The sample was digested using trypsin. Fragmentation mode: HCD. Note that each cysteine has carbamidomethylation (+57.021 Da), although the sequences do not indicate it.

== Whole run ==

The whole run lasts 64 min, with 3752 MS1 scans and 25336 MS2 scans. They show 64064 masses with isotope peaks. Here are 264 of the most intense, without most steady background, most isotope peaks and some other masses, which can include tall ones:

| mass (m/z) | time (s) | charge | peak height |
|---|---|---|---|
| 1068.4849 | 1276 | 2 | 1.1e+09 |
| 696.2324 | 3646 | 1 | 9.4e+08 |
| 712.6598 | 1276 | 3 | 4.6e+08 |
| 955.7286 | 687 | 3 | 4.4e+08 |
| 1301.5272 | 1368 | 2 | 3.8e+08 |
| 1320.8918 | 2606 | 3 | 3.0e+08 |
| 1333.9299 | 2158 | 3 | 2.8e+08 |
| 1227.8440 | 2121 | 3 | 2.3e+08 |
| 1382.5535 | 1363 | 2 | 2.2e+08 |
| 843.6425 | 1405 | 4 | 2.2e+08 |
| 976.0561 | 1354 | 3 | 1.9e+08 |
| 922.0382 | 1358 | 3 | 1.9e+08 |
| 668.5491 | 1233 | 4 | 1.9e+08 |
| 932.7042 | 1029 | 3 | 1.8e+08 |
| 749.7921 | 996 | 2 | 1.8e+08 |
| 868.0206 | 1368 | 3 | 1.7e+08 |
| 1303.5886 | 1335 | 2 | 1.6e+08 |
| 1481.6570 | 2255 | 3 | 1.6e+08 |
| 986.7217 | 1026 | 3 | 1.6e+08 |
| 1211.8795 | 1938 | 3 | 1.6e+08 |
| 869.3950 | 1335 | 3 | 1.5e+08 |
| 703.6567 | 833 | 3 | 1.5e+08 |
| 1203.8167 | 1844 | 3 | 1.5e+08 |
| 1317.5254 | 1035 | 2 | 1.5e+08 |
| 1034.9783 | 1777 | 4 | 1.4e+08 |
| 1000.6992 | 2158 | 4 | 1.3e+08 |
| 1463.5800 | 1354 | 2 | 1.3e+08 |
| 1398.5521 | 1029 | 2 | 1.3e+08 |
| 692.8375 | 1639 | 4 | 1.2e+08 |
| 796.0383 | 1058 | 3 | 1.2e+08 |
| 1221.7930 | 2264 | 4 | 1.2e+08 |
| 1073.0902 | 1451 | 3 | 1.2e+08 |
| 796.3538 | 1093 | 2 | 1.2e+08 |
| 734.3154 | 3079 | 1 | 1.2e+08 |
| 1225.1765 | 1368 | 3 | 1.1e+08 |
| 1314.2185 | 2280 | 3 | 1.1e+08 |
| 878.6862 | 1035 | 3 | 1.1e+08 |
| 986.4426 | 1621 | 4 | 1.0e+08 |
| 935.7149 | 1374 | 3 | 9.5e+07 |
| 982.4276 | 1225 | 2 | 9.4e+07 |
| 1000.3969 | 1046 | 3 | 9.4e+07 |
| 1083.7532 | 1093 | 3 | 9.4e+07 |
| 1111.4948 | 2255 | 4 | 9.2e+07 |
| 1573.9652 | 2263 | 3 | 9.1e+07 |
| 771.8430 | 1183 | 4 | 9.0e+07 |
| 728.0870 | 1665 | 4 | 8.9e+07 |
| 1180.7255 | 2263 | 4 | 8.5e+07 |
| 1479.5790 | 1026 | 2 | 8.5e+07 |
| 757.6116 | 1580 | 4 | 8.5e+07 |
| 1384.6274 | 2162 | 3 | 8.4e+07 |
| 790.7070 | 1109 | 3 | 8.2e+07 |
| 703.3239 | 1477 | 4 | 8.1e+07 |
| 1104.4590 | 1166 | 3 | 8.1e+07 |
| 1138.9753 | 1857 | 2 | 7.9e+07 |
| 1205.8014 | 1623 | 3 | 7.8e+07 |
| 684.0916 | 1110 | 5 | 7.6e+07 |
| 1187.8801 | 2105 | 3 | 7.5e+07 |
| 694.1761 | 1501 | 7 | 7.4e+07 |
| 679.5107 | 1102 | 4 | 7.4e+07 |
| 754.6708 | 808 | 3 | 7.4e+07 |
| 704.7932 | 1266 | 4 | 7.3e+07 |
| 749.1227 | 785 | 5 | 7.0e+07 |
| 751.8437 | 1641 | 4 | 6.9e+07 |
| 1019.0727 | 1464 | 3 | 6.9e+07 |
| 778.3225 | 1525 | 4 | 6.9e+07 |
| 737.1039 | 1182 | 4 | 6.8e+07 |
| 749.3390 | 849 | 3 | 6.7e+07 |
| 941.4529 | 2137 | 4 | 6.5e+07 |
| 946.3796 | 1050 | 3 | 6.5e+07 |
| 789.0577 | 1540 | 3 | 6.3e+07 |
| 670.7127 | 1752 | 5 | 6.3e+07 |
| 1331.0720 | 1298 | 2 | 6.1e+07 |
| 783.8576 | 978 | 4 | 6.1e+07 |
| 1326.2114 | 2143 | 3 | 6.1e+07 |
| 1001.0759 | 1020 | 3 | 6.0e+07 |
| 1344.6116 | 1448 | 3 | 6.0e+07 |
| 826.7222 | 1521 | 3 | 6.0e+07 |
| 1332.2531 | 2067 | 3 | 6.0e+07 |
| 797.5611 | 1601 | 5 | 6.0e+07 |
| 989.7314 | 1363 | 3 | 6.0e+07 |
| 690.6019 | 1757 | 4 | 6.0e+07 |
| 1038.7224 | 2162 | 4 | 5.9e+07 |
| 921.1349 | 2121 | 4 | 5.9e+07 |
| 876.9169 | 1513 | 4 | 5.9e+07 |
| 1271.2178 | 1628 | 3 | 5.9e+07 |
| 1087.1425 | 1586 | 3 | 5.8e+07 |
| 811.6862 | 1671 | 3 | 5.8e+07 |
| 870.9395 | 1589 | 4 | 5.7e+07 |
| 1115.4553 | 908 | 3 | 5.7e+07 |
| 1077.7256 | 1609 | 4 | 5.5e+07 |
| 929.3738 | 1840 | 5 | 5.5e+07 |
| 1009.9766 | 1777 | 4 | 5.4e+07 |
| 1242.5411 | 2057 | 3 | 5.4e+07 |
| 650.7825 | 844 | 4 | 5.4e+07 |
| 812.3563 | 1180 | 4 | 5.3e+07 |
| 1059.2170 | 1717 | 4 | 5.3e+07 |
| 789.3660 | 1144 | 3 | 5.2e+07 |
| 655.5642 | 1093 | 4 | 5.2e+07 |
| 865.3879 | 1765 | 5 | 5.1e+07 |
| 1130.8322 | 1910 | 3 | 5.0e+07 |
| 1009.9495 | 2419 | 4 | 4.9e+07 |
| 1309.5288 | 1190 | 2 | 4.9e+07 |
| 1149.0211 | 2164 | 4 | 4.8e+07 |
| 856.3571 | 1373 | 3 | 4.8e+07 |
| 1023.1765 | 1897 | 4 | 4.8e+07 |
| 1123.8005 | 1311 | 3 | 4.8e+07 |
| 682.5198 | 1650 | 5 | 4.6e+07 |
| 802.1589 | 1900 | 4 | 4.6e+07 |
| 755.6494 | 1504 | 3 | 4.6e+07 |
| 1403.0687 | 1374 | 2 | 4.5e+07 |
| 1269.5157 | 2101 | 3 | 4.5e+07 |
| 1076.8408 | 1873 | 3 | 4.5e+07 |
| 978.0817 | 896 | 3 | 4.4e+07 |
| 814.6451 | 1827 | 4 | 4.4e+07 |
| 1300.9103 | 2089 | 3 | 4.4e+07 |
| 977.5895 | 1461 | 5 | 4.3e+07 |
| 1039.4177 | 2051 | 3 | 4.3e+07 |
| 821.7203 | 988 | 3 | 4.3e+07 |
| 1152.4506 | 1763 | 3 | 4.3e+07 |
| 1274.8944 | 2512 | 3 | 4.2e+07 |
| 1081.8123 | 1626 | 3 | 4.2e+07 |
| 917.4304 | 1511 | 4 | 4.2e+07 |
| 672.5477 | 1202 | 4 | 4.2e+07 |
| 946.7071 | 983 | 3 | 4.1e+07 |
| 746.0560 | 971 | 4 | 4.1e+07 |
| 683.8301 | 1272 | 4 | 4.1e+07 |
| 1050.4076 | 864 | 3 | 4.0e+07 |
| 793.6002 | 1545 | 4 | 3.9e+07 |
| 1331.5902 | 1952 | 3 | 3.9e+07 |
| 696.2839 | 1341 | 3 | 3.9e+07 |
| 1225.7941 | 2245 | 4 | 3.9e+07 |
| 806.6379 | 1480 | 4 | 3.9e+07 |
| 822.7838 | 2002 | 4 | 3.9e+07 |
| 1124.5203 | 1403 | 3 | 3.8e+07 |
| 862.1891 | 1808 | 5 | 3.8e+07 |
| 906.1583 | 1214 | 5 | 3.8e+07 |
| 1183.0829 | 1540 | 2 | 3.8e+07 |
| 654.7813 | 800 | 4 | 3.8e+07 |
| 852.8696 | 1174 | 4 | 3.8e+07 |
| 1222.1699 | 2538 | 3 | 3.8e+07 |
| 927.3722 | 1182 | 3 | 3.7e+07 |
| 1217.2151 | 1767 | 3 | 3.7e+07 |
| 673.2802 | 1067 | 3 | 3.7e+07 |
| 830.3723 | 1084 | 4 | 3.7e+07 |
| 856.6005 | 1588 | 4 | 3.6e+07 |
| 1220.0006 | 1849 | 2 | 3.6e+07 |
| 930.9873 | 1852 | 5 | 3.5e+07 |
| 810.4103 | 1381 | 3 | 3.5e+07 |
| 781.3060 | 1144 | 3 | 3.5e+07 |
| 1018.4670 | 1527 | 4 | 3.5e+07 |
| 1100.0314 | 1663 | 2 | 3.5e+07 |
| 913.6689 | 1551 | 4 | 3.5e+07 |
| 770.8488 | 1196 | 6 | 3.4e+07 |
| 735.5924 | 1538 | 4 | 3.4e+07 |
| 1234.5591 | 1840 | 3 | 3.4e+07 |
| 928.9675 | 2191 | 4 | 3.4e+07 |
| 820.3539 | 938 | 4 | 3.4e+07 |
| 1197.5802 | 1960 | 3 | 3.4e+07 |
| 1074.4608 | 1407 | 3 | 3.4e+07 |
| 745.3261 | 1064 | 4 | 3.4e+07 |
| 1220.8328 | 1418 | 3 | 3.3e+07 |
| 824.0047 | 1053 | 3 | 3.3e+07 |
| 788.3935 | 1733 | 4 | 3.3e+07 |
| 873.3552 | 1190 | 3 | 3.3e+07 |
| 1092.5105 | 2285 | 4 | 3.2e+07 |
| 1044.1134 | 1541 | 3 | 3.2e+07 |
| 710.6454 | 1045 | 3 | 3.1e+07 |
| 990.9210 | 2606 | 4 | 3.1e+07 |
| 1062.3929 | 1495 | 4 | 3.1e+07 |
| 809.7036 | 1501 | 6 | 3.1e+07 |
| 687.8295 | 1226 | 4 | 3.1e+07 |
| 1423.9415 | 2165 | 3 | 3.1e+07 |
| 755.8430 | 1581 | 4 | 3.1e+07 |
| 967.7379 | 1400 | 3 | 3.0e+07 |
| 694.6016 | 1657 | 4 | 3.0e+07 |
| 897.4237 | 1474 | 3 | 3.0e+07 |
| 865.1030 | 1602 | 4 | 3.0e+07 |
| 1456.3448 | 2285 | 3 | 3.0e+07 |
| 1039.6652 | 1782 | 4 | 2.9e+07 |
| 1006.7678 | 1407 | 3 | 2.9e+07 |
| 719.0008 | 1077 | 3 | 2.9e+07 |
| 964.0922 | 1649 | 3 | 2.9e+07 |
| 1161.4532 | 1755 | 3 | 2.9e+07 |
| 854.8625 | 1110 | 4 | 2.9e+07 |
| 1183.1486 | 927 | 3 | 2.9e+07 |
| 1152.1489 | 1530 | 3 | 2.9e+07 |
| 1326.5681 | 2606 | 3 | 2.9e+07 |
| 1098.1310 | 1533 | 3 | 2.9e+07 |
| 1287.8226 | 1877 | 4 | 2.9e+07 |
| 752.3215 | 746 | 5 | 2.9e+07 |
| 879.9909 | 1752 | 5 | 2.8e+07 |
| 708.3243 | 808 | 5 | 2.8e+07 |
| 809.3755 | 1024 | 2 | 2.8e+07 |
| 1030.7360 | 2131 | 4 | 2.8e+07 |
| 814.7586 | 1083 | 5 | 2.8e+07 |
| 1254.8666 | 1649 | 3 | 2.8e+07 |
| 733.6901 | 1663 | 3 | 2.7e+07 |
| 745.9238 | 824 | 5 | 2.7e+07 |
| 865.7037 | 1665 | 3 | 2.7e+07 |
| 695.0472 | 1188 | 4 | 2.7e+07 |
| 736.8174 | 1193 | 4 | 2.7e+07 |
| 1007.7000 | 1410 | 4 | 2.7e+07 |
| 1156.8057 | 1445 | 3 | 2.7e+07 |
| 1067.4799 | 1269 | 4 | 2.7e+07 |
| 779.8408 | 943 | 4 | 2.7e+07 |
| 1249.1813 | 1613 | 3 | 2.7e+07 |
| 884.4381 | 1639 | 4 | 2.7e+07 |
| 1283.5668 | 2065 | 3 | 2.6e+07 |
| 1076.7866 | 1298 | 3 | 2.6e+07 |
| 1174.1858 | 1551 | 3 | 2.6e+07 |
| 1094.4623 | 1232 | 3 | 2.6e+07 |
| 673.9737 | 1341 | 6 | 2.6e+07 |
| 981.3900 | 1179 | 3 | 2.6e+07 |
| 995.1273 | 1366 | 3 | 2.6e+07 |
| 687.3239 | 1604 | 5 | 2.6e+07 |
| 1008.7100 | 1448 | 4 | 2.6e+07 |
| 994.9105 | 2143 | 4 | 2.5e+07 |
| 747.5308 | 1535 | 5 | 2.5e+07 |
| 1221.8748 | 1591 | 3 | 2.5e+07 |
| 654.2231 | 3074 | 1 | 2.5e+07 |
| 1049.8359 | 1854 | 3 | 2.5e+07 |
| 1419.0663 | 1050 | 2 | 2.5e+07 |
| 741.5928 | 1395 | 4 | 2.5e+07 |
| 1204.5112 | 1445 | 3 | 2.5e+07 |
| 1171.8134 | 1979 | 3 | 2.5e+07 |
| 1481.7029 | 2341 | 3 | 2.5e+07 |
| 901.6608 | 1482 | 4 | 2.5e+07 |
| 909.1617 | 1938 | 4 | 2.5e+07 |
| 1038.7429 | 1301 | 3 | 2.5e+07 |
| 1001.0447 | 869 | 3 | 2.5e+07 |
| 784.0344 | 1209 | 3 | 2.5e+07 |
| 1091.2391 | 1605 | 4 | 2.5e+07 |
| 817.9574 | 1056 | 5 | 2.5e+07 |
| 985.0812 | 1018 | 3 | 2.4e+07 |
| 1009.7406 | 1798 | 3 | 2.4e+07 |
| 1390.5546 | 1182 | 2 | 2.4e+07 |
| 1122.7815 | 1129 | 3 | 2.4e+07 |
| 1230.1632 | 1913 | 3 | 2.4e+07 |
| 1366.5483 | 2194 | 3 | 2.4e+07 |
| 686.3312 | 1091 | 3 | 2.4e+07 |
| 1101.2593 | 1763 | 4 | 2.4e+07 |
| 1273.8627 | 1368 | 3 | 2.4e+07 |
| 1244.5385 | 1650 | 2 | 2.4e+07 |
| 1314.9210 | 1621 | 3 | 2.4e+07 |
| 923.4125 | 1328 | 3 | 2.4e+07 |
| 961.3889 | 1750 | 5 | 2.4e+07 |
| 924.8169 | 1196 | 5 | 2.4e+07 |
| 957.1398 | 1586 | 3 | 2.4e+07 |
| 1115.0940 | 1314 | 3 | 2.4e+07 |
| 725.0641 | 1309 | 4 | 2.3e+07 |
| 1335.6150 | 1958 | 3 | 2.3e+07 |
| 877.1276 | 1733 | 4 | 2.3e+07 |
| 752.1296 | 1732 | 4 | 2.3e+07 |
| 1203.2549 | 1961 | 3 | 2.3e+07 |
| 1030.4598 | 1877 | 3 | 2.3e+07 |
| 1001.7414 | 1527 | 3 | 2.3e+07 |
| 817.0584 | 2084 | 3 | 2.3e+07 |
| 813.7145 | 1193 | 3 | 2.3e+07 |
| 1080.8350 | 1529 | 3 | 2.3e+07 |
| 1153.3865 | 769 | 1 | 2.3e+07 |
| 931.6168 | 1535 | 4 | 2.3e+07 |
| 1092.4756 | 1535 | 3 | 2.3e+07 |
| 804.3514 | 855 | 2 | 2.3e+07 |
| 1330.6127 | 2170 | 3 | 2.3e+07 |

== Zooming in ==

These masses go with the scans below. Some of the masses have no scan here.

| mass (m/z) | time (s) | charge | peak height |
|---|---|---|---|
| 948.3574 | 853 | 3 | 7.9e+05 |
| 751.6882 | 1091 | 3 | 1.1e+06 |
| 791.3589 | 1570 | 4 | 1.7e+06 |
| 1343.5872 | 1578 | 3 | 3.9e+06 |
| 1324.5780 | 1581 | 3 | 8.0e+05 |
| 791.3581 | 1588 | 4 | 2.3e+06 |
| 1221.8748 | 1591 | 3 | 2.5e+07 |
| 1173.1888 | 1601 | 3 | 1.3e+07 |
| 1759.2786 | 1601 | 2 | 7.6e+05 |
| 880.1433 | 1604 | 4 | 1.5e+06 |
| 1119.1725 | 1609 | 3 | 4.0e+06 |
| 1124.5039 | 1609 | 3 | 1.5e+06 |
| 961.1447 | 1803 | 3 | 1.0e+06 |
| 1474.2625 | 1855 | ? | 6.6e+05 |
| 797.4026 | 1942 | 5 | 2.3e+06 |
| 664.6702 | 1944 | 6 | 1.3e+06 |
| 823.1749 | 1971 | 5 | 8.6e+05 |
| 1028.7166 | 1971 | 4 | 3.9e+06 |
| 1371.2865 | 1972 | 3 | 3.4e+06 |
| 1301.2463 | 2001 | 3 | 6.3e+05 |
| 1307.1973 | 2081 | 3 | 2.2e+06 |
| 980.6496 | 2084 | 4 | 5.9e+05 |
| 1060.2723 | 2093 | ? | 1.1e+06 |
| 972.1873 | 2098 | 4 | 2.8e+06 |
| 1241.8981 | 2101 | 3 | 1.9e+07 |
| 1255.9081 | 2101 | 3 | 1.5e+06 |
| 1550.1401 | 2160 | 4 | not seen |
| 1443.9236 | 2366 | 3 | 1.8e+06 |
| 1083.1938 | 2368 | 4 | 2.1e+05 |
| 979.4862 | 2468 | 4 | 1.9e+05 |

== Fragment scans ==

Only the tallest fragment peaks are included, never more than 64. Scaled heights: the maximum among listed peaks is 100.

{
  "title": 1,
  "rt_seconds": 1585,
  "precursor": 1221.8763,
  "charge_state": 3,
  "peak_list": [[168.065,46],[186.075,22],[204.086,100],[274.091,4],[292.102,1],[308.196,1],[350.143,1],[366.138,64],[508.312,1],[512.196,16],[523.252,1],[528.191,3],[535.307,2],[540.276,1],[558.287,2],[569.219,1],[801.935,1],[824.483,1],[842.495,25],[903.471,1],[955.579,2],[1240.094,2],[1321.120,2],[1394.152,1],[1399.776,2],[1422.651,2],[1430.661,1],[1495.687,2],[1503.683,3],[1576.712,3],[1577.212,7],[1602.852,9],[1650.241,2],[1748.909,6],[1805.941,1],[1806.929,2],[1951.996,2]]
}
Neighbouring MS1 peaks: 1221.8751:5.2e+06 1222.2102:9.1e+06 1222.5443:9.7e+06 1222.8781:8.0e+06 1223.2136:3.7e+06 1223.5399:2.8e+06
Plausible peptides:
1) ASN[+2262.8143]ATLPPITVTSK with an M+1 precursor	0.90
Interpreted peaks: y5 = 535.307, y8 = 842.495, y9 = 955.579, b6 = 558.287, y8-H2O = 824.483, b6-H2O = 540.276, oxonium HexNAc-2H2O = 168.065, oxonium HexNAc-H2O = 186.075, oxonium HexNAc = 204.086, oxonium NeuAc-H2O = 274.091, oxonium NeuAc = 292.102, oxonium HexHexNAc = 366.138, oxonium HexHexNAcFuc = 512.196, oxonium Hex2HexNAc = 528.191, Y1²⁺ = 801.935, Y2²⁺ = 903.471, Y0 = 1399.776, Y1 = 1602.852, Y1+Fuc = 1748.909, Y2 = 1805.941, Y2+Fuc = 1951.996, LPP internal = 308.196, PPITV internal = 508.312, Y2 isotope = 1806.929

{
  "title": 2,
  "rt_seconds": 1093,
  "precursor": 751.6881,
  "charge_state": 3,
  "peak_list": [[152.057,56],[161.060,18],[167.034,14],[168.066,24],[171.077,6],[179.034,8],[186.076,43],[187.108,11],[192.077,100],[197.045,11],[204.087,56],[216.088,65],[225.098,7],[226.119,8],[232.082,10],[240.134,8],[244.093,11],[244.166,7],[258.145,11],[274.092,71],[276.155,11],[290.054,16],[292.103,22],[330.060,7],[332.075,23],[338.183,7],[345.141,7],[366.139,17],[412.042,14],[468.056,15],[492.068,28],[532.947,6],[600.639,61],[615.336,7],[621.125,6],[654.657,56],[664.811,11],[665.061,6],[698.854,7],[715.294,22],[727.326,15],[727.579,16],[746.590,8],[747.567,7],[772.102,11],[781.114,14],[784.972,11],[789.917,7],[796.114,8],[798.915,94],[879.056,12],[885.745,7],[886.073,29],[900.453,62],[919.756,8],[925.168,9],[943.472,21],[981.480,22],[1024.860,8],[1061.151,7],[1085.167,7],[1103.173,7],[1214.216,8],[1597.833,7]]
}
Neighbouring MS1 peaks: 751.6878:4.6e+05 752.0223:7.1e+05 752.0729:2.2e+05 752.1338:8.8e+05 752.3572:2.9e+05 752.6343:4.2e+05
Plausible peptides: no confident match

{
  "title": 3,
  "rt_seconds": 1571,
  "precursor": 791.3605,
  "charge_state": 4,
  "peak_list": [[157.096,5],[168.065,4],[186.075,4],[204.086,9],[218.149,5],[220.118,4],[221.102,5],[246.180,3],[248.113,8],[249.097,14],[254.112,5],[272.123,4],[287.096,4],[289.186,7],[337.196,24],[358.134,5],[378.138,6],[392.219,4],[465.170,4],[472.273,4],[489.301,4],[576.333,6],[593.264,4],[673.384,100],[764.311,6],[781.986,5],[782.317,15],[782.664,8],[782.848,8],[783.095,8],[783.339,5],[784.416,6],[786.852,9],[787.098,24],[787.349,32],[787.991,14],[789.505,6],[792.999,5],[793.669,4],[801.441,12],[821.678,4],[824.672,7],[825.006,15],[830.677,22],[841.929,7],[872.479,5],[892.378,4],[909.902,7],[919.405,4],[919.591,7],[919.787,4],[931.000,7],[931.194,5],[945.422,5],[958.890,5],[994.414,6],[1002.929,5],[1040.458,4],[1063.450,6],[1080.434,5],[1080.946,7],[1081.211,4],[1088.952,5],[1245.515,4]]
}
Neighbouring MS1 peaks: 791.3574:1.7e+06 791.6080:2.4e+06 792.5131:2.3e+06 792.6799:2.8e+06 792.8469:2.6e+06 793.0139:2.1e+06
Plausible peptides:
1) QHESKPDEWRLS[+79.9663]SSADAN[+0.9840]GNAQPSSLAAK	0.70
2) QHESKPDEWRLS[+79.9663]SSADANGN[+0.9840]AQPSSLAAK	0.10
3) none of these	0.20
Interpreted peaks (first sequence): y2 = 218.149, y3 = 289.186, y5 = 489.301, y6 = 576.333, y7 = 673.384, y7²⁺ = 337.196, y8 = 801.441, y9 = 872.479, b17²⁺ = 1002.929, b19²⁺ = 1088.952, b20³⁺ = 764.311, b21³⁺ = 787.991, b22²⁺ = 1245.515, b22³⁺ = 830.677, y5-NH3 = 472.273, y8-NH3 = 784.416, y8-H2O²⁺ = 392.219, b2-H2O = 248.113, b2-NH3 = 249.097, b3-NH3 = 378.138, b4-NH3 = 465.170, b5-NH3 = 593.264, b16-NH3²⁺ = 958.890, b17-NH3²⁺ = 994.414, b19-NH3²⁺ = 1080.434, p-H2O⁴⁺ = 786.852, p-NH3⁴⁺ = 787.098, PSS-H2O internal = 254.112, PSS internal = 272.123, N[+0.9840]GN internal = 287.096, AN[+0.9840]GN internal = 358.134, p-NH3⁴⁺ isotope = 787.349

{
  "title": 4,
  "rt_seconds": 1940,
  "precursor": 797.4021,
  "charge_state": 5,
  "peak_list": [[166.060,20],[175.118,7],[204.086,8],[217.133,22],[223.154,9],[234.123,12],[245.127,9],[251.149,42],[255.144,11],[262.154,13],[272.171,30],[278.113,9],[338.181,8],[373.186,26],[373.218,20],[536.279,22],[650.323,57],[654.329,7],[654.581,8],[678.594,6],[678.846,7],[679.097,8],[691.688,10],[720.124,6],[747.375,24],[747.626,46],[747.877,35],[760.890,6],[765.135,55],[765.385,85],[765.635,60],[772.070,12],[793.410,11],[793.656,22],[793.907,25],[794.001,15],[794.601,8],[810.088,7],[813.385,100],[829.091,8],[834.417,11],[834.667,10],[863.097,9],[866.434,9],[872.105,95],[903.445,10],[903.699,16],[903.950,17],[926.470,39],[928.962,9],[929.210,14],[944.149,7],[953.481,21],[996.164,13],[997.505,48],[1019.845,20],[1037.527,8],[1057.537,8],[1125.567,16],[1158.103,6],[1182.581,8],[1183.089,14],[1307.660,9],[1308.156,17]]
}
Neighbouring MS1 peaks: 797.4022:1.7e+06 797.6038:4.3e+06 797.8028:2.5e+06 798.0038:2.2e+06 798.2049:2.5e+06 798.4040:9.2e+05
Plausible peptides:
1) IHSLSSNKPQRPVFTHENIQGGGEPFQALYNYTPR	0.90
Interpreted peaks: y1 = 175.118, y2 = 272.171, y3 = 373.218, y4 = 536.279, y5 = 650.323, y6 = 813.385, y7 = 926.470, y8 = 997.505, y9 = 1125.567, y33⁵⁺ = 747.375, b2 = 251.149, b3 = 338.181, b18³⁺ = 691.688, b20³⁺ = 772.070, b22³⁺ = 810.088, b23³⁺ = 829.091, b24²⁺ = 1307.660, b24³⁺ = 872.105, b26³⁺ = 953.481, b27³⁺ = 996.164, b28³⁺ = 1019.845, b29³⁺ = 1057.537, y2-NH3 = 255.144, b4-H2O²⁺ = 217.133, a2 = 223.154, p-NH3⁵⁺ = 794.001, PF internal = 245.127, YN internal = 278.113, PFQ internal = 373.186, b24²⁺ isotope = 1308.156

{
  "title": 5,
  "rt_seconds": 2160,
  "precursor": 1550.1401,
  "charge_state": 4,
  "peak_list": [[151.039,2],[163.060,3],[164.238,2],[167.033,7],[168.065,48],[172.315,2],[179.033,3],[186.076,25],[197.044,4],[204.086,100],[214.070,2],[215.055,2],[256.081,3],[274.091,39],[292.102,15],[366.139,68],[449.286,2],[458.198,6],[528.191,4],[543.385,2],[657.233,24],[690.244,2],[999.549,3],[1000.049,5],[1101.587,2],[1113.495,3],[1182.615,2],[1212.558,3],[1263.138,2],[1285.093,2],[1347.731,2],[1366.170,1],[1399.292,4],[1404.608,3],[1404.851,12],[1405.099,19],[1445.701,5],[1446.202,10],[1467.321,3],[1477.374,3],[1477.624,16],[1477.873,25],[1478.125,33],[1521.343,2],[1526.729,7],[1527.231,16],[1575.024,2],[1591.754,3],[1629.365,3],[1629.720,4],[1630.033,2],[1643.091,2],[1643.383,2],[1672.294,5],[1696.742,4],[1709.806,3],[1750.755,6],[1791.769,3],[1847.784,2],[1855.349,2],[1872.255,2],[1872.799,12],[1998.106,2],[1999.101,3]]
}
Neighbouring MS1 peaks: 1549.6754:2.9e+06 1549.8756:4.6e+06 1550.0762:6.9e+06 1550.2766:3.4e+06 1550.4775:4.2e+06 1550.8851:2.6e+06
Plausible peptides: no confident match

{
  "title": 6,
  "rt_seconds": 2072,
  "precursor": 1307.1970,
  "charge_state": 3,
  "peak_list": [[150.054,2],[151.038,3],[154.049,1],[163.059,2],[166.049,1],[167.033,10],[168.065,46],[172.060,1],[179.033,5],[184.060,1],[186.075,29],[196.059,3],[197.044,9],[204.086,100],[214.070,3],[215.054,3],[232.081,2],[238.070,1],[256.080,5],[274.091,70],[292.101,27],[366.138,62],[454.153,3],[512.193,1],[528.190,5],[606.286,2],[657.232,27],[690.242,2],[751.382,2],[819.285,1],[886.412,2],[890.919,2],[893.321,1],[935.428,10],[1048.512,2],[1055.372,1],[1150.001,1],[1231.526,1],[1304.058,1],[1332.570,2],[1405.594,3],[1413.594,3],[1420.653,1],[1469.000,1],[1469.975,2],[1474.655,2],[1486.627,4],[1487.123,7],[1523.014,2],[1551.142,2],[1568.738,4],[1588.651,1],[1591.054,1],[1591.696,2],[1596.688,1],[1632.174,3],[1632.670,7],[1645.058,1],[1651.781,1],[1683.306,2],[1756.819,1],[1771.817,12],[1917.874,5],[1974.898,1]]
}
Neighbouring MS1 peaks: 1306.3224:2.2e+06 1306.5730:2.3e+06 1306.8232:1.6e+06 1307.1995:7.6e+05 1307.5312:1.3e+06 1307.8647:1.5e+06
Plausible peptides:
1) AFN[+2350.8304]STLPTMAQMEK	0.90
Interpreted peaks: y5 = 606.286, y8 = 935.428, y9 = 1048.512, b13-NH3 = 1405.594, oxonium HexNAc-2H2O = 168.065, oxonium HexNAc-H2O = 186.075, oxonium HexNAc = 204.086, oxonium NeuAc-H2O = 274.091, oxonium NeuAc = 292.101, oxonium HexHexNAc = 366.138, oxonium HexHexNAcFuc = 512.193, oxonium Hex2HexNAc = 528.190, oxonium HexHexNAcNeuAc = 657.232, Y1²⁺ = 886.412, Y4²⁺ = 1150.001, Y0 = 1568.738, Y1 = 1771.817, Y1+Fuc = 1917.874, Y2 = 1974.898

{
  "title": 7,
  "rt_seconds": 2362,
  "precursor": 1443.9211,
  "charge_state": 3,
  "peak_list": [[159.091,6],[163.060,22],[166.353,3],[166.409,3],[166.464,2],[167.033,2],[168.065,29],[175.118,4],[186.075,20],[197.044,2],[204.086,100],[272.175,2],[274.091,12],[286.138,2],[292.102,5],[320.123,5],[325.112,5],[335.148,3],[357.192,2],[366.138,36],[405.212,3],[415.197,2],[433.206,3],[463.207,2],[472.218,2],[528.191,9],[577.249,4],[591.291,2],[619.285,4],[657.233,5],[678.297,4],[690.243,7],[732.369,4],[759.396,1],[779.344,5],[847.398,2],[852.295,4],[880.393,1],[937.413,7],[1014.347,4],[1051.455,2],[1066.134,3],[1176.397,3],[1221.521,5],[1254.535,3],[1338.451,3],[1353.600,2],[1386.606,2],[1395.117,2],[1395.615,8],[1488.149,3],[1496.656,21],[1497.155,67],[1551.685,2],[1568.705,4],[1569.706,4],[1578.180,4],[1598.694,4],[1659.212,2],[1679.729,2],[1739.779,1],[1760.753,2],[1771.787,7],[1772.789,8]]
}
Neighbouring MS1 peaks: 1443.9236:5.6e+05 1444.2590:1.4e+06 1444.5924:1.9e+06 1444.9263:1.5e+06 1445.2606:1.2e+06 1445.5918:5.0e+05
Plausible peptides:
1) FDGLWIDMNEPSSFVNGTTTNQCR with an N-glycan of about 1541 Da, composition not settled	0.90
Interpreted peaks: y1 = 175.118, y2 = 335.148, y3 = 463.207, y4 = 577.249, y5 = 678.297, y6 = 779.344, y7 = 880.393, y8 = 937.413, y9 = 1051.455, y14 = 1568.705, b3 = 320.123, b4 = 433.206, b5 = 619.285, b6 = 732.369, b7 = 847.398, b10 = 1221.521, y14-NH3 = 1551.685, y15-H2O = 1679.729, b4-H2O = 415.197, a4 = 405.212, a5 = 591.291, oxonium HexNAc-2H2O = 168.065, oxonium HexNAc-H2O = 186.075, oxonium HexNAc = 204.086, oxonium HexHexNAc = 366.138, oxonium Hex2HexNAc = 528.191, Y0²⁺ = 1395.117, Y1²⁺ = 1496.656, DGL internal = 286.138, GLW internal = 357.192, DGLW internal = 472.218, imm. W = 159.091, Y0²⁺ isotope = 1395.615, Y1²⁺ isotope = 1497.155, y14 isotope = 1569.706

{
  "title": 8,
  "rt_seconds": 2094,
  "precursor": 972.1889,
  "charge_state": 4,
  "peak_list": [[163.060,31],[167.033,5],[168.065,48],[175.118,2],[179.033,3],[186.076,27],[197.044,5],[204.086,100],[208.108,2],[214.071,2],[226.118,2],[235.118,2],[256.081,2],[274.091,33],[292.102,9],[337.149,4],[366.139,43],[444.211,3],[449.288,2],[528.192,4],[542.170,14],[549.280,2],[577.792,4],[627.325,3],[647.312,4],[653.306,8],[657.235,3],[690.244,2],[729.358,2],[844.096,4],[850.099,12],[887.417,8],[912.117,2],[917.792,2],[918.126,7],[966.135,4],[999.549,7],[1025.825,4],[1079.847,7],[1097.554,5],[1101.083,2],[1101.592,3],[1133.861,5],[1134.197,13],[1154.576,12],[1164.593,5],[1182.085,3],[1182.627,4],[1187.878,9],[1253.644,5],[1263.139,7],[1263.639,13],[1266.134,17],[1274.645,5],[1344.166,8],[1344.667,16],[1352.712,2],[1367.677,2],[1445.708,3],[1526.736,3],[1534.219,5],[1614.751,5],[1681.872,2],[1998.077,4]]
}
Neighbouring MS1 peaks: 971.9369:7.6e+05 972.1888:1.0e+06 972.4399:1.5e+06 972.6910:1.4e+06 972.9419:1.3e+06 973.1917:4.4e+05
Plausible peptides:
1) QPQPNVSELVVGPLPHPSYMR plus an N-glycan near 1541 Da; its composition is open	0.90
Interpreted peaks: y1 = 175.118, y3²⁺ = 235.118, y5 = 653.306, y7 = 887.417, y7²⁺ = 444.211, y9 = 1097.554, y9²⁺ = 549.280, y10 = 1154.576, y10²⁺ = 577.792, y11 = 1253.644, y11²⁺ = 627.325, y12 = 1352.712, y15 = 1681.872, b2 = 226.118, b2-H2O = 208.108, b3-NH3 = 337.149, b6-NH3 = 647.312, oxonium HexNAc-2H2O = 168.065, oxonium HexNAc-H2O = 186.076, oxonium HexNAc = 204.086, oxonium HexHexNAc = 366.139, oxonium Hex2HexNAc = 528.192, Y1³⁺ = 850.099, Y2³⁺ = 917.792, Y4³⁺ = 1025.825, Y5³⁺ = 1079.847, Y1²⁺ = 1274.645, Y2³⁺ isotope = 918.126

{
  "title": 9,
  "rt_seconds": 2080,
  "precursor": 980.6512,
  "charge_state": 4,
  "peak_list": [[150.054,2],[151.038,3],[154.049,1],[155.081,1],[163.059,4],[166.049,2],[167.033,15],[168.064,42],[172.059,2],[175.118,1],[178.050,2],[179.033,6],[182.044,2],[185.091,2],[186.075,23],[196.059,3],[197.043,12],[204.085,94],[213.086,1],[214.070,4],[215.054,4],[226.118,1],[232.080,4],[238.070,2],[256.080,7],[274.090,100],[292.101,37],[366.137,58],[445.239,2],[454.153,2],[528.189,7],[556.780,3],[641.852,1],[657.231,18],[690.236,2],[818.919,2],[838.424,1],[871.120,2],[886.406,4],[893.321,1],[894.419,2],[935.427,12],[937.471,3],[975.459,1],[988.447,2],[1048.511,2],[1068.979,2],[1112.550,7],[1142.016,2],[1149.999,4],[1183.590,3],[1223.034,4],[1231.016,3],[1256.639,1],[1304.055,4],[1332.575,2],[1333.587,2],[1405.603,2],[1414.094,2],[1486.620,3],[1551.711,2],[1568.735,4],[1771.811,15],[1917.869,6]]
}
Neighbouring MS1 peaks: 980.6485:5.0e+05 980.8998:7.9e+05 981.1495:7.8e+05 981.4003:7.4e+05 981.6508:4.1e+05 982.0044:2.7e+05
Plausible peptides: no reliable match

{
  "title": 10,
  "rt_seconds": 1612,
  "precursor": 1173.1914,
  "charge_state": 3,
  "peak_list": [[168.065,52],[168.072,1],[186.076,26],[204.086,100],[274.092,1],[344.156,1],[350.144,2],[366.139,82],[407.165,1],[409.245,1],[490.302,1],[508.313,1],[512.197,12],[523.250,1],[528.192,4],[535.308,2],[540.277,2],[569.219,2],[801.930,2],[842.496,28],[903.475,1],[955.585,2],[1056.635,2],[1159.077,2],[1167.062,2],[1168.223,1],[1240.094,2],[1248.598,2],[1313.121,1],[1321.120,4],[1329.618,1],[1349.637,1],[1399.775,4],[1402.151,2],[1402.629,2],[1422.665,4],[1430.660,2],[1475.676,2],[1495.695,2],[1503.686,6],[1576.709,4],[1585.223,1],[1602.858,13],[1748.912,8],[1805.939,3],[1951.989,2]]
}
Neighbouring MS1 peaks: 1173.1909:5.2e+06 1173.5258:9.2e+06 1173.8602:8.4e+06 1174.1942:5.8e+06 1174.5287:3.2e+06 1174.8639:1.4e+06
Plausible peptides:
1) ASNATLPPITVTSK with an N-glycan of about 2118 Da, composition not settled	0.90
Interpreted peaks: y5 = 535.308, y8 = 842.496, y9 = 955.585, y10 = 1056.635, b4 = 344.156, b6-H2O = 540.277, oxonium HexNAc-2H2O = 168.065, oxonium HexNAc-H2O = 186.076, oxonium HexNAc = 204.086, oxonium HexHexNAc = 366.139, oxonium HexHexNAcFuc = 512.197, oxonium Hex2HexNAc = 528.192, Y1²⁺ = 801.930, Y2²⁺ = 903.475, Y0 = 1399.775, Y1 = 1602.858, Y1+Fuc = 1748.912, Y2 = 1805.939, Y2+Fuc = 1951.989, TLPP internal = 409.245, PPITV internal = 508.313

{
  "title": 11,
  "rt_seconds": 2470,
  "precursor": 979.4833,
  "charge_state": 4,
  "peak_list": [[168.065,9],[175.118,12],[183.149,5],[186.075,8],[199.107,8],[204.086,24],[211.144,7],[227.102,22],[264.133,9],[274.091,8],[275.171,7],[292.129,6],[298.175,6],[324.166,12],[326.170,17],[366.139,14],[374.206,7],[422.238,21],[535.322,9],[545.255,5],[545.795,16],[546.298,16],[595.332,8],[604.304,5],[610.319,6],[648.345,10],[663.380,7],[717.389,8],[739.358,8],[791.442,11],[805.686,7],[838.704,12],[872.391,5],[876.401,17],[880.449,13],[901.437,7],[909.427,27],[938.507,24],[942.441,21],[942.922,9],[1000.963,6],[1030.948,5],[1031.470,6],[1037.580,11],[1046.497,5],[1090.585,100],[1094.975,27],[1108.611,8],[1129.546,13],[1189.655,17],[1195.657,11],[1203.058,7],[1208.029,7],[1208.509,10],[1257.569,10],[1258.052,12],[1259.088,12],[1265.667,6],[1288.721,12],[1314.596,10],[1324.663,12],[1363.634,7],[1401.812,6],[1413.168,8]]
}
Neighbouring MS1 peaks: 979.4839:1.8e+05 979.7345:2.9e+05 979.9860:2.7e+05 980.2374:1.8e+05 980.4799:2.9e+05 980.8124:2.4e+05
Plausible peptides:
1) SVHPNLPSDKSQDATSSS[+79.9663]AAQPEVIVVPLYLVNTDR	0.25
2) SVHPNLPSDKSQDATS[+79.9663]SSAAQPEVIVVPLYLVNTDR	0.15
3) SVHPNLPSDKSQDATSS[+79.9663]SAAQPEVIVVPLYLVNTDR	0.15
4) SVHPNLPS[+79.9663]DKSQDATSSSAAQPEVIVVPLYLVNTDR	0.15
5) none of these	0.30
Interpreted peaks (first sequence): y1 = 175.118, y5 = 604.304, y6 = 717.389, y7 = 880.449, y9 = 1090.585, y9²⁺ = 545.795, y10 = 1189.655, y10²⁺ = 595.332, y11 = 1288.721, y12 = 1401.812, b3 = 324.166, b6 = 648.345, b20²⁺ = 1030.948, b21²⁺ = 1094.975, b23²⁺ = 1208.029, b23³⁺ = 805.686, b24²⁺ = 1257.569, b24³⁺ = 838.704, b26²⁺ = 1363.634, b26³⁺ = 909.427, b27²⁺ = 1413.168, b27³⁺ = 942.441, LP-CO internal = 183.149, PE-CO internal = 199.107, LP internal = 211.144, PE internal = 227.102, LPS internal = 298.175, PEV internal = 326.170, PLY internal = 374.206, PNLP internal = 422.238, y9²⁺ isotope = 546.298

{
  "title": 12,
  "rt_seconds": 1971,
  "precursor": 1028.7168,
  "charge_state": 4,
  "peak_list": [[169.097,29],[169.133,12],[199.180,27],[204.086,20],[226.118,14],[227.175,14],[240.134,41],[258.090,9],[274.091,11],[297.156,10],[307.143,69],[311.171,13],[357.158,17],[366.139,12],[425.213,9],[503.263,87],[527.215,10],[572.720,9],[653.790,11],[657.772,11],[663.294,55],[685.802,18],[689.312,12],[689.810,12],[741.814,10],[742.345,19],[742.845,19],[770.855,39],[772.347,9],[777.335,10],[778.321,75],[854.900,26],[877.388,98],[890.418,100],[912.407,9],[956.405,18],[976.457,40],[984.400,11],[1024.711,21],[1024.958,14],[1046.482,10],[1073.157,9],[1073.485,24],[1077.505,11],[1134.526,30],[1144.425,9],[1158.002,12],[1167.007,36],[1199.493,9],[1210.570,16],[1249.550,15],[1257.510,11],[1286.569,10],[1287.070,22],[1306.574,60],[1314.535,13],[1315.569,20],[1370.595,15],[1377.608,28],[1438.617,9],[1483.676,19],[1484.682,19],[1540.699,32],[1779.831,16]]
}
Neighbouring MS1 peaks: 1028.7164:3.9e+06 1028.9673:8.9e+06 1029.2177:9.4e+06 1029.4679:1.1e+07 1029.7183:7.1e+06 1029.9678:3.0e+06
Plausible peptides:
1) LLPCLHSACSACLGPAAPAAANSSGDGGAAGDGTVVDCPVCK	0.90
Interpreted peaks: y2 = 307.143, y4 = 503.263, y5 = 663.294, y6 = 778.321, y7 = 877.388, y8 = 976.457, y9 = 1077.505, y10 = 1134.526, y11 = 1249.550, y12 = 1306.574, y12²⁺ = 653.790, y13 = 1377.608, y13²⁺ = 689.312, y25²⁺ = 1167.007, y28²⁺ = 1286.569, b2 = 227.175, b11 = 1210.570, b12 = 1370.595, b12²⁺ = 685.802, b13 = 1483.676, b13²⁺ = 742.345, b14 = 1540.699, b14²⁺ = 770.855, b16²⁺ = 854.900, b17 = 1779.831, b17²⁺ = 890.418, y25-H2O²⁺ = 1158.002, a2 = 199.180, PA internal = 169.097, GPA internal = 226.118, PAA internal = 240.134, PC internal = 258.090, GPAA internal = 297.156, AAPA internal = 311.171, CPV internal = 357.158, PAAAN internal = 425.213, y13²⁺ isotope = 689.810, b13²⁺ isotope = 742.845, y28²⁺ isotope = 1287.070, b13 isotope = 1484.682

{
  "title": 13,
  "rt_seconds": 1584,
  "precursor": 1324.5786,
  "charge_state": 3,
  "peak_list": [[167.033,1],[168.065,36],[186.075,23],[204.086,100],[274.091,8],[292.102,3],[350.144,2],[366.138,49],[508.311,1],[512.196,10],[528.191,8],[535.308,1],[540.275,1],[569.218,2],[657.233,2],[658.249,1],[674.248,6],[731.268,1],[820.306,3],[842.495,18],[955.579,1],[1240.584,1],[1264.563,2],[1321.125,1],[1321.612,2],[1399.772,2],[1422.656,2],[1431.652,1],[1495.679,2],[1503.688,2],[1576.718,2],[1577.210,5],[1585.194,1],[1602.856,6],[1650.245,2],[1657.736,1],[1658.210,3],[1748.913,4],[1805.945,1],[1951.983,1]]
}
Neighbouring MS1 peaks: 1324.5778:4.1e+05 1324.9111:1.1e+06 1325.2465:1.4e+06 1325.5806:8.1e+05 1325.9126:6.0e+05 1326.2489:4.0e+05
Plausible peptides:
1) ASNATLPPITVTSK carrying about 2571 Da of N-glycan of unsettled composition, taking the precursor as the M+1 isotope peak	0.90
Interpreted peaks: y5 = 535.308, y8 = 842.495, y9 = 955.579, b6-H2O = 540.275, oxonium HexNAc-2H2O = 168.065, oxonium HexNAc-H2O = 186.075, oxonium HexNAc = 204.086, oxonium NeuAc-H2O = 274.091, oxonium NeuAc = 292.102, oxonium HexHexNAc = 366.138, oxonium HexHexNAcFuc = 512.196, oxonium Hex2HexNAc = 528.191, oxonium HexHexNAcNeuAc = 657.233, Y0 = 1399.772, Y1 = 1602.856, Y1+Fuc = 1748.913, Y2 = 1805.945, Y2+Fuc = 1951.983, PPITV internal = 508.311

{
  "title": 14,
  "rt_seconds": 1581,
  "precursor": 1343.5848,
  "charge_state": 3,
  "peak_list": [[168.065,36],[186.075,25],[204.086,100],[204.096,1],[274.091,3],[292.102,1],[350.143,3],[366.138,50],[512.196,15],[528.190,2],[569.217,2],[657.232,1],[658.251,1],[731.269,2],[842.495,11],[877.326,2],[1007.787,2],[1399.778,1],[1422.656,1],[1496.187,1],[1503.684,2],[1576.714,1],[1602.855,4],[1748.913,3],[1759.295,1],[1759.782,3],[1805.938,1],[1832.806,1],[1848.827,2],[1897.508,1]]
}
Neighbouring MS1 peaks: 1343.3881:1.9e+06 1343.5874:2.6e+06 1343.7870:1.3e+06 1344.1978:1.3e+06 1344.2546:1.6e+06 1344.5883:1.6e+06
Plausible peptides: not identified

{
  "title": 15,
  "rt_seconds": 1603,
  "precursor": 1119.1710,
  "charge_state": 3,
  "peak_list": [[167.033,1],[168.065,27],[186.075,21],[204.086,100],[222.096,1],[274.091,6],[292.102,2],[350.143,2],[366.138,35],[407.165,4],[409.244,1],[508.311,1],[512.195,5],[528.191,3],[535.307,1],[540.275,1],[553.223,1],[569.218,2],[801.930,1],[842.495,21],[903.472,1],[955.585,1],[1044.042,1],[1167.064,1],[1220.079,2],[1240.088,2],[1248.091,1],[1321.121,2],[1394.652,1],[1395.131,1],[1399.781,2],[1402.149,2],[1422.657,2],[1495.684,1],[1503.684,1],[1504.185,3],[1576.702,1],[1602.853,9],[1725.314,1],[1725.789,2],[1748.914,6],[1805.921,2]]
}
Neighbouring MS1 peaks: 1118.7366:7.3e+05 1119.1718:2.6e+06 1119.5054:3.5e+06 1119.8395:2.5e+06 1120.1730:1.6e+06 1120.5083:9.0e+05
Plausible peptides:
1) ASNATLPPITVTSK plus an N-glycan near 1956 Da; its composition is open	0.90
Interpreted peaks: y5 = 535.307, y8 = 842.495, y9 = 955.585, b6-H2O = 540.275, oxonium HexNAc-2H2O = 168.065, oxonium HexNAc-H2O = 186.075, oxonium HexNAc = 204.086, oxonium HexHexNAc = 366.138, oxonium HexHexNAcFuc = 512.195, oxonium Hex2HexNAc = 528.191, Y1²⁺ = 801.930, Y2²⁺ = 903.472, Y0 = 1399.781, Y1 = 1602.853, Y1+Fuc = 1748.914, Y2 = 1805.921, TLPP internal = 409.244, PPITV internal = 508.311

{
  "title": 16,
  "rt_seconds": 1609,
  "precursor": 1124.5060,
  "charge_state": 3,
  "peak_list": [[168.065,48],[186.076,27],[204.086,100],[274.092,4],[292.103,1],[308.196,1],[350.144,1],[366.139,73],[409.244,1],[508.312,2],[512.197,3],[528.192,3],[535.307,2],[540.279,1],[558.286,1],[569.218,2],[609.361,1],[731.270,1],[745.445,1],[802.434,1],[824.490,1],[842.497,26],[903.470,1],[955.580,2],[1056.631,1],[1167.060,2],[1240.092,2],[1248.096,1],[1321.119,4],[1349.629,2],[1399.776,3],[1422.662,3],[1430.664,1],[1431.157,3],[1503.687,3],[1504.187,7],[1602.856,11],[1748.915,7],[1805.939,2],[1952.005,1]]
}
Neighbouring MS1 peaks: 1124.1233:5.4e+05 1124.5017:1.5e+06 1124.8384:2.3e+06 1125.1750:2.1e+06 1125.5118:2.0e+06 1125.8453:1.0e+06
Plausible peptides:
1) ASNATLPPITVTSK carrying about 1972 Da of N-glycan of unsettled composition	0.90
Interpreted peaks: y5 = 535.307, y7 = 745.445, y8 = 842.497, y9 = 955.580, y10 = 1056.631, b6 = 558.286, y8-H2O = 824.490, b6-H2O = 540.279, oxonium HexNAc-2H2O = 168.065, oxonium HexNAc-H2O = 186.076, oxonium HexNAc = 204.086, oxonium HexHexNAc = 366.139, oxonium HexHexNAcFuc = 512.197, oxonium Hex2HexNAc = 528.192, Y2²⁺ = 903.470, Y0 = 1399.776, Y1 = 1602.856, Y1+Fuc = 1748.915, Y2 = 1805.939, Y2+Fuc = 1952.005, LPP internal = 308.196, TLPP internal = 409.244, PPITV internal = 508.312, PPITVT internal = 609.361

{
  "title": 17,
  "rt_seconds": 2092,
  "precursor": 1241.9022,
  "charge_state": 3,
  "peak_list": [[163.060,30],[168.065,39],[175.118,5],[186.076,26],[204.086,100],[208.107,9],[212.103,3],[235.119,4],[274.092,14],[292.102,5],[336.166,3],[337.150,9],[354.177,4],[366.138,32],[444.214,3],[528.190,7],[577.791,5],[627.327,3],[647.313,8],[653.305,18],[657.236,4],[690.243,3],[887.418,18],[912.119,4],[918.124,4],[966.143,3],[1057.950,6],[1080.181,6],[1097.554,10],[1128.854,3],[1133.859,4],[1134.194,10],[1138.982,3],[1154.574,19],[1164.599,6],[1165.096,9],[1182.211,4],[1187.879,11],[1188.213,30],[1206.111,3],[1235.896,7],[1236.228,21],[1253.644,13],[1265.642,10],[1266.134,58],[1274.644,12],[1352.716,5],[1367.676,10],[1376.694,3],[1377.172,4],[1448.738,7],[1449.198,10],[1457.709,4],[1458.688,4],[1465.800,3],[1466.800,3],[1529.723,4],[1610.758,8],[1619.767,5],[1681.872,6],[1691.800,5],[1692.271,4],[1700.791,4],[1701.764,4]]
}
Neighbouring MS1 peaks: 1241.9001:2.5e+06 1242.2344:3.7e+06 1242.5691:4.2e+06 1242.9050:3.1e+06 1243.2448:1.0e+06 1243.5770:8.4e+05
Plausible peptides: no confident match

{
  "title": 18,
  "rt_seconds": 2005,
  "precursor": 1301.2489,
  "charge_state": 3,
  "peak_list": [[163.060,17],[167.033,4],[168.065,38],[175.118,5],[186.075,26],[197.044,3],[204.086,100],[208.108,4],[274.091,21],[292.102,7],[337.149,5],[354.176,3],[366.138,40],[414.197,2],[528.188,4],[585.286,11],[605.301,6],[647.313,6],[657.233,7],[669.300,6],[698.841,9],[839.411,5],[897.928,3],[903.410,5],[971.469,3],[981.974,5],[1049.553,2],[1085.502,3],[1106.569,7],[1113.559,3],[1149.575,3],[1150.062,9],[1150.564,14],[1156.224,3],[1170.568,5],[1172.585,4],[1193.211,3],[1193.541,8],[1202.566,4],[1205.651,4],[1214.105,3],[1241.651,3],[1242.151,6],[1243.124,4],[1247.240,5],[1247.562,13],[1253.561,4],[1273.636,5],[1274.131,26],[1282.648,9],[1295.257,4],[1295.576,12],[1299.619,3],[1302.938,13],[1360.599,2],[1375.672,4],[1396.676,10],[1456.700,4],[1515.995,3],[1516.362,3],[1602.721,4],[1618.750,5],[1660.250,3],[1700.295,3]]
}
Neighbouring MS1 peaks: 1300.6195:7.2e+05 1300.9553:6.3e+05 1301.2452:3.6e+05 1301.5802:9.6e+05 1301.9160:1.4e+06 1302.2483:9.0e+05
Plausible peptides: no peptide assigned

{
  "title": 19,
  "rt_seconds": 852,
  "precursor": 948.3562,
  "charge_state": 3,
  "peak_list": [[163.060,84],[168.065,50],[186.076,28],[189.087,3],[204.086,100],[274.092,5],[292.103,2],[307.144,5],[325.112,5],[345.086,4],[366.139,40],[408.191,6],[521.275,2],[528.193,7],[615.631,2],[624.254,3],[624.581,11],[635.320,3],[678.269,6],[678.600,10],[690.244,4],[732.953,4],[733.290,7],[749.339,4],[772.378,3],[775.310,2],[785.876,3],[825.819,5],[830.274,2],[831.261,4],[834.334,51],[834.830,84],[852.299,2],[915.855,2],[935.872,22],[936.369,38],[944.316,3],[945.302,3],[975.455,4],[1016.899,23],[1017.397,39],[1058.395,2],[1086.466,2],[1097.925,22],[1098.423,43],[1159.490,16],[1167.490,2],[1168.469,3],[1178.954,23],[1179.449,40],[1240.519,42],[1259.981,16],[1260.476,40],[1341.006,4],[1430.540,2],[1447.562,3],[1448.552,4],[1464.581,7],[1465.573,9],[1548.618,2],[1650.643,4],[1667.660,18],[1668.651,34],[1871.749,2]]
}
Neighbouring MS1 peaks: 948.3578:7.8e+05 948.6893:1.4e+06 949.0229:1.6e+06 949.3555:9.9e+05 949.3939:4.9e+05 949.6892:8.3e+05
Plausible peptides:
1) DSCESNHNITCK plus an N-glycan near 1378 Da; its composition is open	0.90
Interpreted peaks: y2 = 307.144, y3 = 408.191, y4 = 521.275, y5 = 635.320, y6 = 772.378, b7 = 830.274, b8 = 944.316, b3-H2O = 345.086, oxonium HexNAc-2H2O = 168.065, oxonium HexNAc-H2O = 186.076, oxonium HexNAc = 204.086, oxonium HexHexNAc = 366.139, oxonium Hex2HexNAc = 528.193, Y2³⁺ = 624.254, Y3³⁺ = 678.269, Y1²⁺ = 834.334, Y2²⁺ = 935.872, Y3²⁺ = 1016.899, Y4²⁺ = 1097.925, Y5²⁺ = 1178.954, Y0 = 1464.581, Y1 = 1667.660, Y3³⁺ isotope = 678.600, Y1²⁺ isotope = 834.830, Y2²⁺ isotope = 936.369, Y3²⁺ isotope = 1017.397, Y4²⁺ isotope = 1098.423, Y5²⁺ isotope = 1179.449, Y0 isotope = 1465.573, Y1 isotope = 1668.651

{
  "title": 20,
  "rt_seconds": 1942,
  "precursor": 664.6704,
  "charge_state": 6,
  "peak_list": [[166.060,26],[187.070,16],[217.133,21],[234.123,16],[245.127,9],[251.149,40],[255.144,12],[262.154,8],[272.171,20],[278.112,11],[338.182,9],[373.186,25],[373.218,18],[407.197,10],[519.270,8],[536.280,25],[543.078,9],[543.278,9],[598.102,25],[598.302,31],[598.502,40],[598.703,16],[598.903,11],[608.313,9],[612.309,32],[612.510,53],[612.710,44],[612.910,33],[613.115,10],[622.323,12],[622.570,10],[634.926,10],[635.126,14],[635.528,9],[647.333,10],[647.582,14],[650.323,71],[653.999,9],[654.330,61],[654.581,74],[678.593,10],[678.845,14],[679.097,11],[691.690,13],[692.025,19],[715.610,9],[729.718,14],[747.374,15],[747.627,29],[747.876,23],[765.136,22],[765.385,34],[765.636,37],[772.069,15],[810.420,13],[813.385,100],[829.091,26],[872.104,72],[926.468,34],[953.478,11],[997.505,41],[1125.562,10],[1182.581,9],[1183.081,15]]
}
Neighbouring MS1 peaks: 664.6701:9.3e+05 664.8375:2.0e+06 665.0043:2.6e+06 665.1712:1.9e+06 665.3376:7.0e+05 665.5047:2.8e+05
Same neutral mass as scan 4, at another charge and at about the same time. Recurring here: scan 4's y2, y3, y4, y5, y6, y7, y8 and y9.
Plausible peptides:
1) IHSLSSNKPQRPVFTHENIQGGGEPFQALYNYTPR	0.90
Interpreted peaks: y2 = 272.171, y3 = 373.218, y4 = 536.280, y5 = 650.323, y6 = 813.385, y6²⁺ = 407.197, y7 = 926.468, y8 = 997.505, y9 = 1125.562, b2 = 251.149, b3 = 338.182, b18³⁺ = 691.690, b20³⁺ = 772.069, b23³⁺ = 829.091, b24³⁺ = 872.104, b26³⁺ = 953.478, y2-NH3 = 255.144, b4-H2O²⁺ = 217.133, PFQ internal = 373.186, b18³⁺ isotope = 692.025

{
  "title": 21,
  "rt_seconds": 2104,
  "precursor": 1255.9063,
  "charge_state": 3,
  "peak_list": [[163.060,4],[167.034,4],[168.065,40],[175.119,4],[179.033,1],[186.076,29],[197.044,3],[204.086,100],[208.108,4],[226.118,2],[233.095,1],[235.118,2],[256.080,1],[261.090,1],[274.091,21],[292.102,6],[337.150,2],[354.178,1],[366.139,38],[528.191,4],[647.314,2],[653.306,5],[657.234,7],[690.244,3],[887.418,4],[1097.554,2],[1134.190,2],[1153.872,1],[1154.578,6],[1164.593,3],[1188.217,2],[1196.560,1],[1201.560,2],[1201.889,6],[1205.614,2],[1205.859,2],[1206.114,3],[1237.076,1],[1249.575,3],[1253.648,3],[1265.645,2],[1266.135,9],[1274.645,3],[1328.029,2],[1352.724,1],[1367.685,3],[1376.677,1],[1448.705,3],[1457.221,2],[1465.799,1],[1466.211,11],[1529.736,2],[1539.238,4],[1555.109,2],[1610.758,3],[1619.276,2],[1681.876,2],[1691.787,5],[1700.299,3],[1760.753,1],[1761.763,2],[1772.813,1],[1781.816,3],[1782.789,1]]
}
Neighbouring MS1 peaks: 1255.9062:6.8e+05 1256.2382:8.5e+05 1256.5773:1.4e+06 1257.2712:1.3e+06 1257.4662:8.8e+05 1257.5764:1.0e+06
Plausible peptides:
1) QPQPNVSELVVGPLPHPSYMR, glycosylated (about 1419 Da of glycan, composition uncertain), taking the precursor as the M+1 isotope peak	0.90
Interpreted peaks: y1 = 175.119, y3²⁺ = 235.118, y5 = 653.306, y7 = 887.418, y9 = 1097.554, y10 = 1154.578, y11 = 1253.648, y12 = 1352.724, y13 = 1465.799, y15 = 1681.876, b2 = 226.118, b3 = 354.178, b2-H2O = 208.108, b3-NH3 = 337.150, b6-NH3 = 647.314, oxonium HexNAc-2H2O = 168.065, oxonium HexNAc-H2O = 186.076, oxonium HexNAc = 204.086, oxonium HexHexNAc = 366.139, oxonium Hex2HexNAc = 528.191, Y1²⁺ = 1274.645, Y3²⁺ = 1457.221, Y5²⁺ = 1619.276

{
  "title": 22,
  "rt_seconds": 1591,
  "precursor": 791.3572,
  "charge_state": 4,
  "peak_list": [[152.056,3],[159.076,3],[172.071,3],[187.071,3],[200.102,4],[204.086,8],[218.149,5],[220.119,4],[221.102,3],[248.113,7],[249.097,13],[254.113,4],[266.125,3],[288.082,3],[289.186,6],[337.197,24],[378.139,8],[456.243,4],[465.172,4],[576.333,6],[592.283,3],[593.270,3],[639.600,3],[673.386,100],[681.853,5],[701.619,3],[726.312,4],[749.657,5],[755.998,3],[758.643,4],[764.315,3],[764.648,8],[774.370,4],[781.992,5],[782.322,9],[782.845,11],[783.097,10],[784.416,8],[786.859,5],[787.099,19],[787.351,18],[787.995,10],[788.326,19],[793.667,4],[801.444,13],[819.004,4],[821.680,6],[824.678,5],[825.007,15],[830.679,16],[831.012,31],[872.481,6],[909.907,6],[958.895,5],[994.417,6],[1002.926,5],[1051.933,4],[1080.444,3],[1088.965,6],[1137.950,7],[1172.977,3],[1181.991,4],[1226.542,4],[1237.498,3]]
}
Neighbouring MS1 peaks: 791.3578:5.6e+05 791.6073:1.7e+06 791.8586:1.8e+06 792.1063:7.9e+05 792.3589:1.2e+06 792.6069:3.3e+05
Plausible peptides:
1) QHESKPDEWRLS[+79.9663]SSADAN[+0.9840]GNAQPSSLAAK	0.80
2) QHESKPDEWRLS[+79.9663]SSADANGN[+0.9840]AQPSSLAAK	0.10
Interpreted peaks (first sequence): y2 = 218.149, y3 = 289.186, y6 = 576.333, y7 = 673.386, y7²⁺ = 337.197, y8 = 801.444, y9 = 872.481, b2 = 266.125, b17²⁺ = 1002.926, b20³⁺ = 764.315, b21³⁺ = 787.995, b22³⁺ = 830.679, y8-NH3 = 784.416, b2-H2O = 248.113, b2-NH3 = 249.097, b3-NH3 = 378.139, b4-NH3 = 465.172, b5-H2O = 592.283, b5-NH3 = 593.270, b16-NH3²⁺ = 958.895, b17-NH3²⁺ = 994.417, b19-NH3²⁺ = 1080.444, b21-NH3²⁺ = 1172.977, p-H2O⁴⁺ = 786.859, p-NH3⁴⁺ = 787.099, SA internal = 159.076, GN internal = 172.071, AD internal = 187.071, AQ internal = 200.102, PSSLA internal = 456.243, b20³⁺ isotope = 764.648, p-NH3⁴⁺ isotope = 787.351, b21³⁺ isotope = 788.326, b22³⁺ isotope = 831.012

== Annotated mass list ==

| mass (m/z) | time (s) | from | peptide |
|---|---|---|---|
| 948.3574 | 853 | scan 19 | DSCESNHNITCK with an N-glycan of about 1378 Da, composition not settled |
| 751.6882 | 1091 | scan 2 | not assigned |
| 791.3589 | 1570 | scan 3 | QHESKPDEWRLS[+79.9663]SSADAN[+0.9840]GNAQPSSLAAK (uncertain) |
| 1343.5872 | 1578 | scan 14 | not assigned |
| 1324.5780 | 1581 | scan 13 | ASNATLPPITVTSK plus an N-glycan near 2571 Da; its composition is open, taking the precursor as the M+1 isotope peak |
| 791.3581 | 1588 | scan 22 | QHESKPDEWRLS[+79.9663]SSADAN[+0.9840]GNAQPSSLAAK (uncertain) |
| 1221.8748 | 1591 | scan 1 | ASN[+2262.8143]ATLPPITVTSK with an M+1 precursor |
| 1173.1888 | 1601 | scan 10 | ASNATLPPITVTSK, glycosylated (about 2118 Da of glycan, composition uncertain) |
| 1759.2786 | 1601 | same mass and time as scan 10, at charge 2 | ASNATLPPITVTSK carrying about 2118 Da of N-glycan of unsettled composition |
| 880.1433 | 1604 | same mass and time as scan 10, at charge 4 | ASNATLPPITVTSK plus an N-glycan near 2118 Da; its composition is open |
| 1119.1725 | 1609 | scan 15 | ASNATLPPITVTSK plus an N-glycan near 1956 Da; its composition is open |
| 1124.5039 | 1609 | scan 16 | ASNATLPPITVTSK, glycosylated (about 1972 Da of glycan, composition uncertain) |
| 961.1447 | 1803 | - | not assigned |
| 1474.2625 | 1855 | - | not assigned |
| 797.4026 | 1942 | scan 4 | IHSLSSNKPQRPVFTHENIQGGGEPFQALYNYTPR |
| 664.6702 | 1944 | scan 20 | IHSLSSNKPQRPVFTHENIQGGGEPFQALYNYTPR |
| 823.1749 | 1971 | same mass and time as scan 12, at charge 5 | LLPCLHSACSACLGPAAPAAANSSGDGGAAGDGTVVDCPVCK |
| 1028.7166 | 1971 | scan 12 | LLPCLHSACSACLGPAAPAAANSSGDGGAAGDGTVVDCPVCK |
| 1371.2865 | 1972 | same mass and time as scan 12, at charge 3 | LLPCLHSACSACLGPAAPAAANSSGDGGAAGDGTVVDCPVCK |
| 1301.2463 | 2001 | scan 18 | not assigned |
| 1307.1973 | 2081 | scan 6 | AFN[+2350.8304]STLPTMAQMEK |
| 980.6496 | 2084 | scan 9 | not assigned |
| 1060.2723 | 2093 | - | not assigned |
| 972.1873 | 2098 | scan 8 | QPQPNVSELVVGPLPHPSYMR with an N-glycan of about 1541 Da, composition not settled |
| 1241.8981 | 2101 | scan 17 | not assigned |
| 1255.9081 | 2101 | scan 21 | QPQPNVSELVVGPLPHPSYMR carrying about 1419 Da of N-glycan of unsettled composition, taking the precursor as the M+1 isotope peak |
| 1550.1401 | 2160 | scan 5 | not assigned |
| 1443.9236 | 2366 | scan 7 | FDGLWIDMNEPSSFVNGTTTNQCR carrying about 1541 Da of N-glycan of unsettled composition |
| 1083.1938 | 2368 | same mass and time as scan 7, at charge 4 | FDGLWIDMNEPSSFVNGTTTNQCR carrying about 1541 Da of N-glycan of unsettled composition |
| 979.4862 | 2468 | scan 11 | SVHPNLPSDKSQDATSSS[+79.9663]AAQPEVIVVPLYLVNTDR (only a guess) |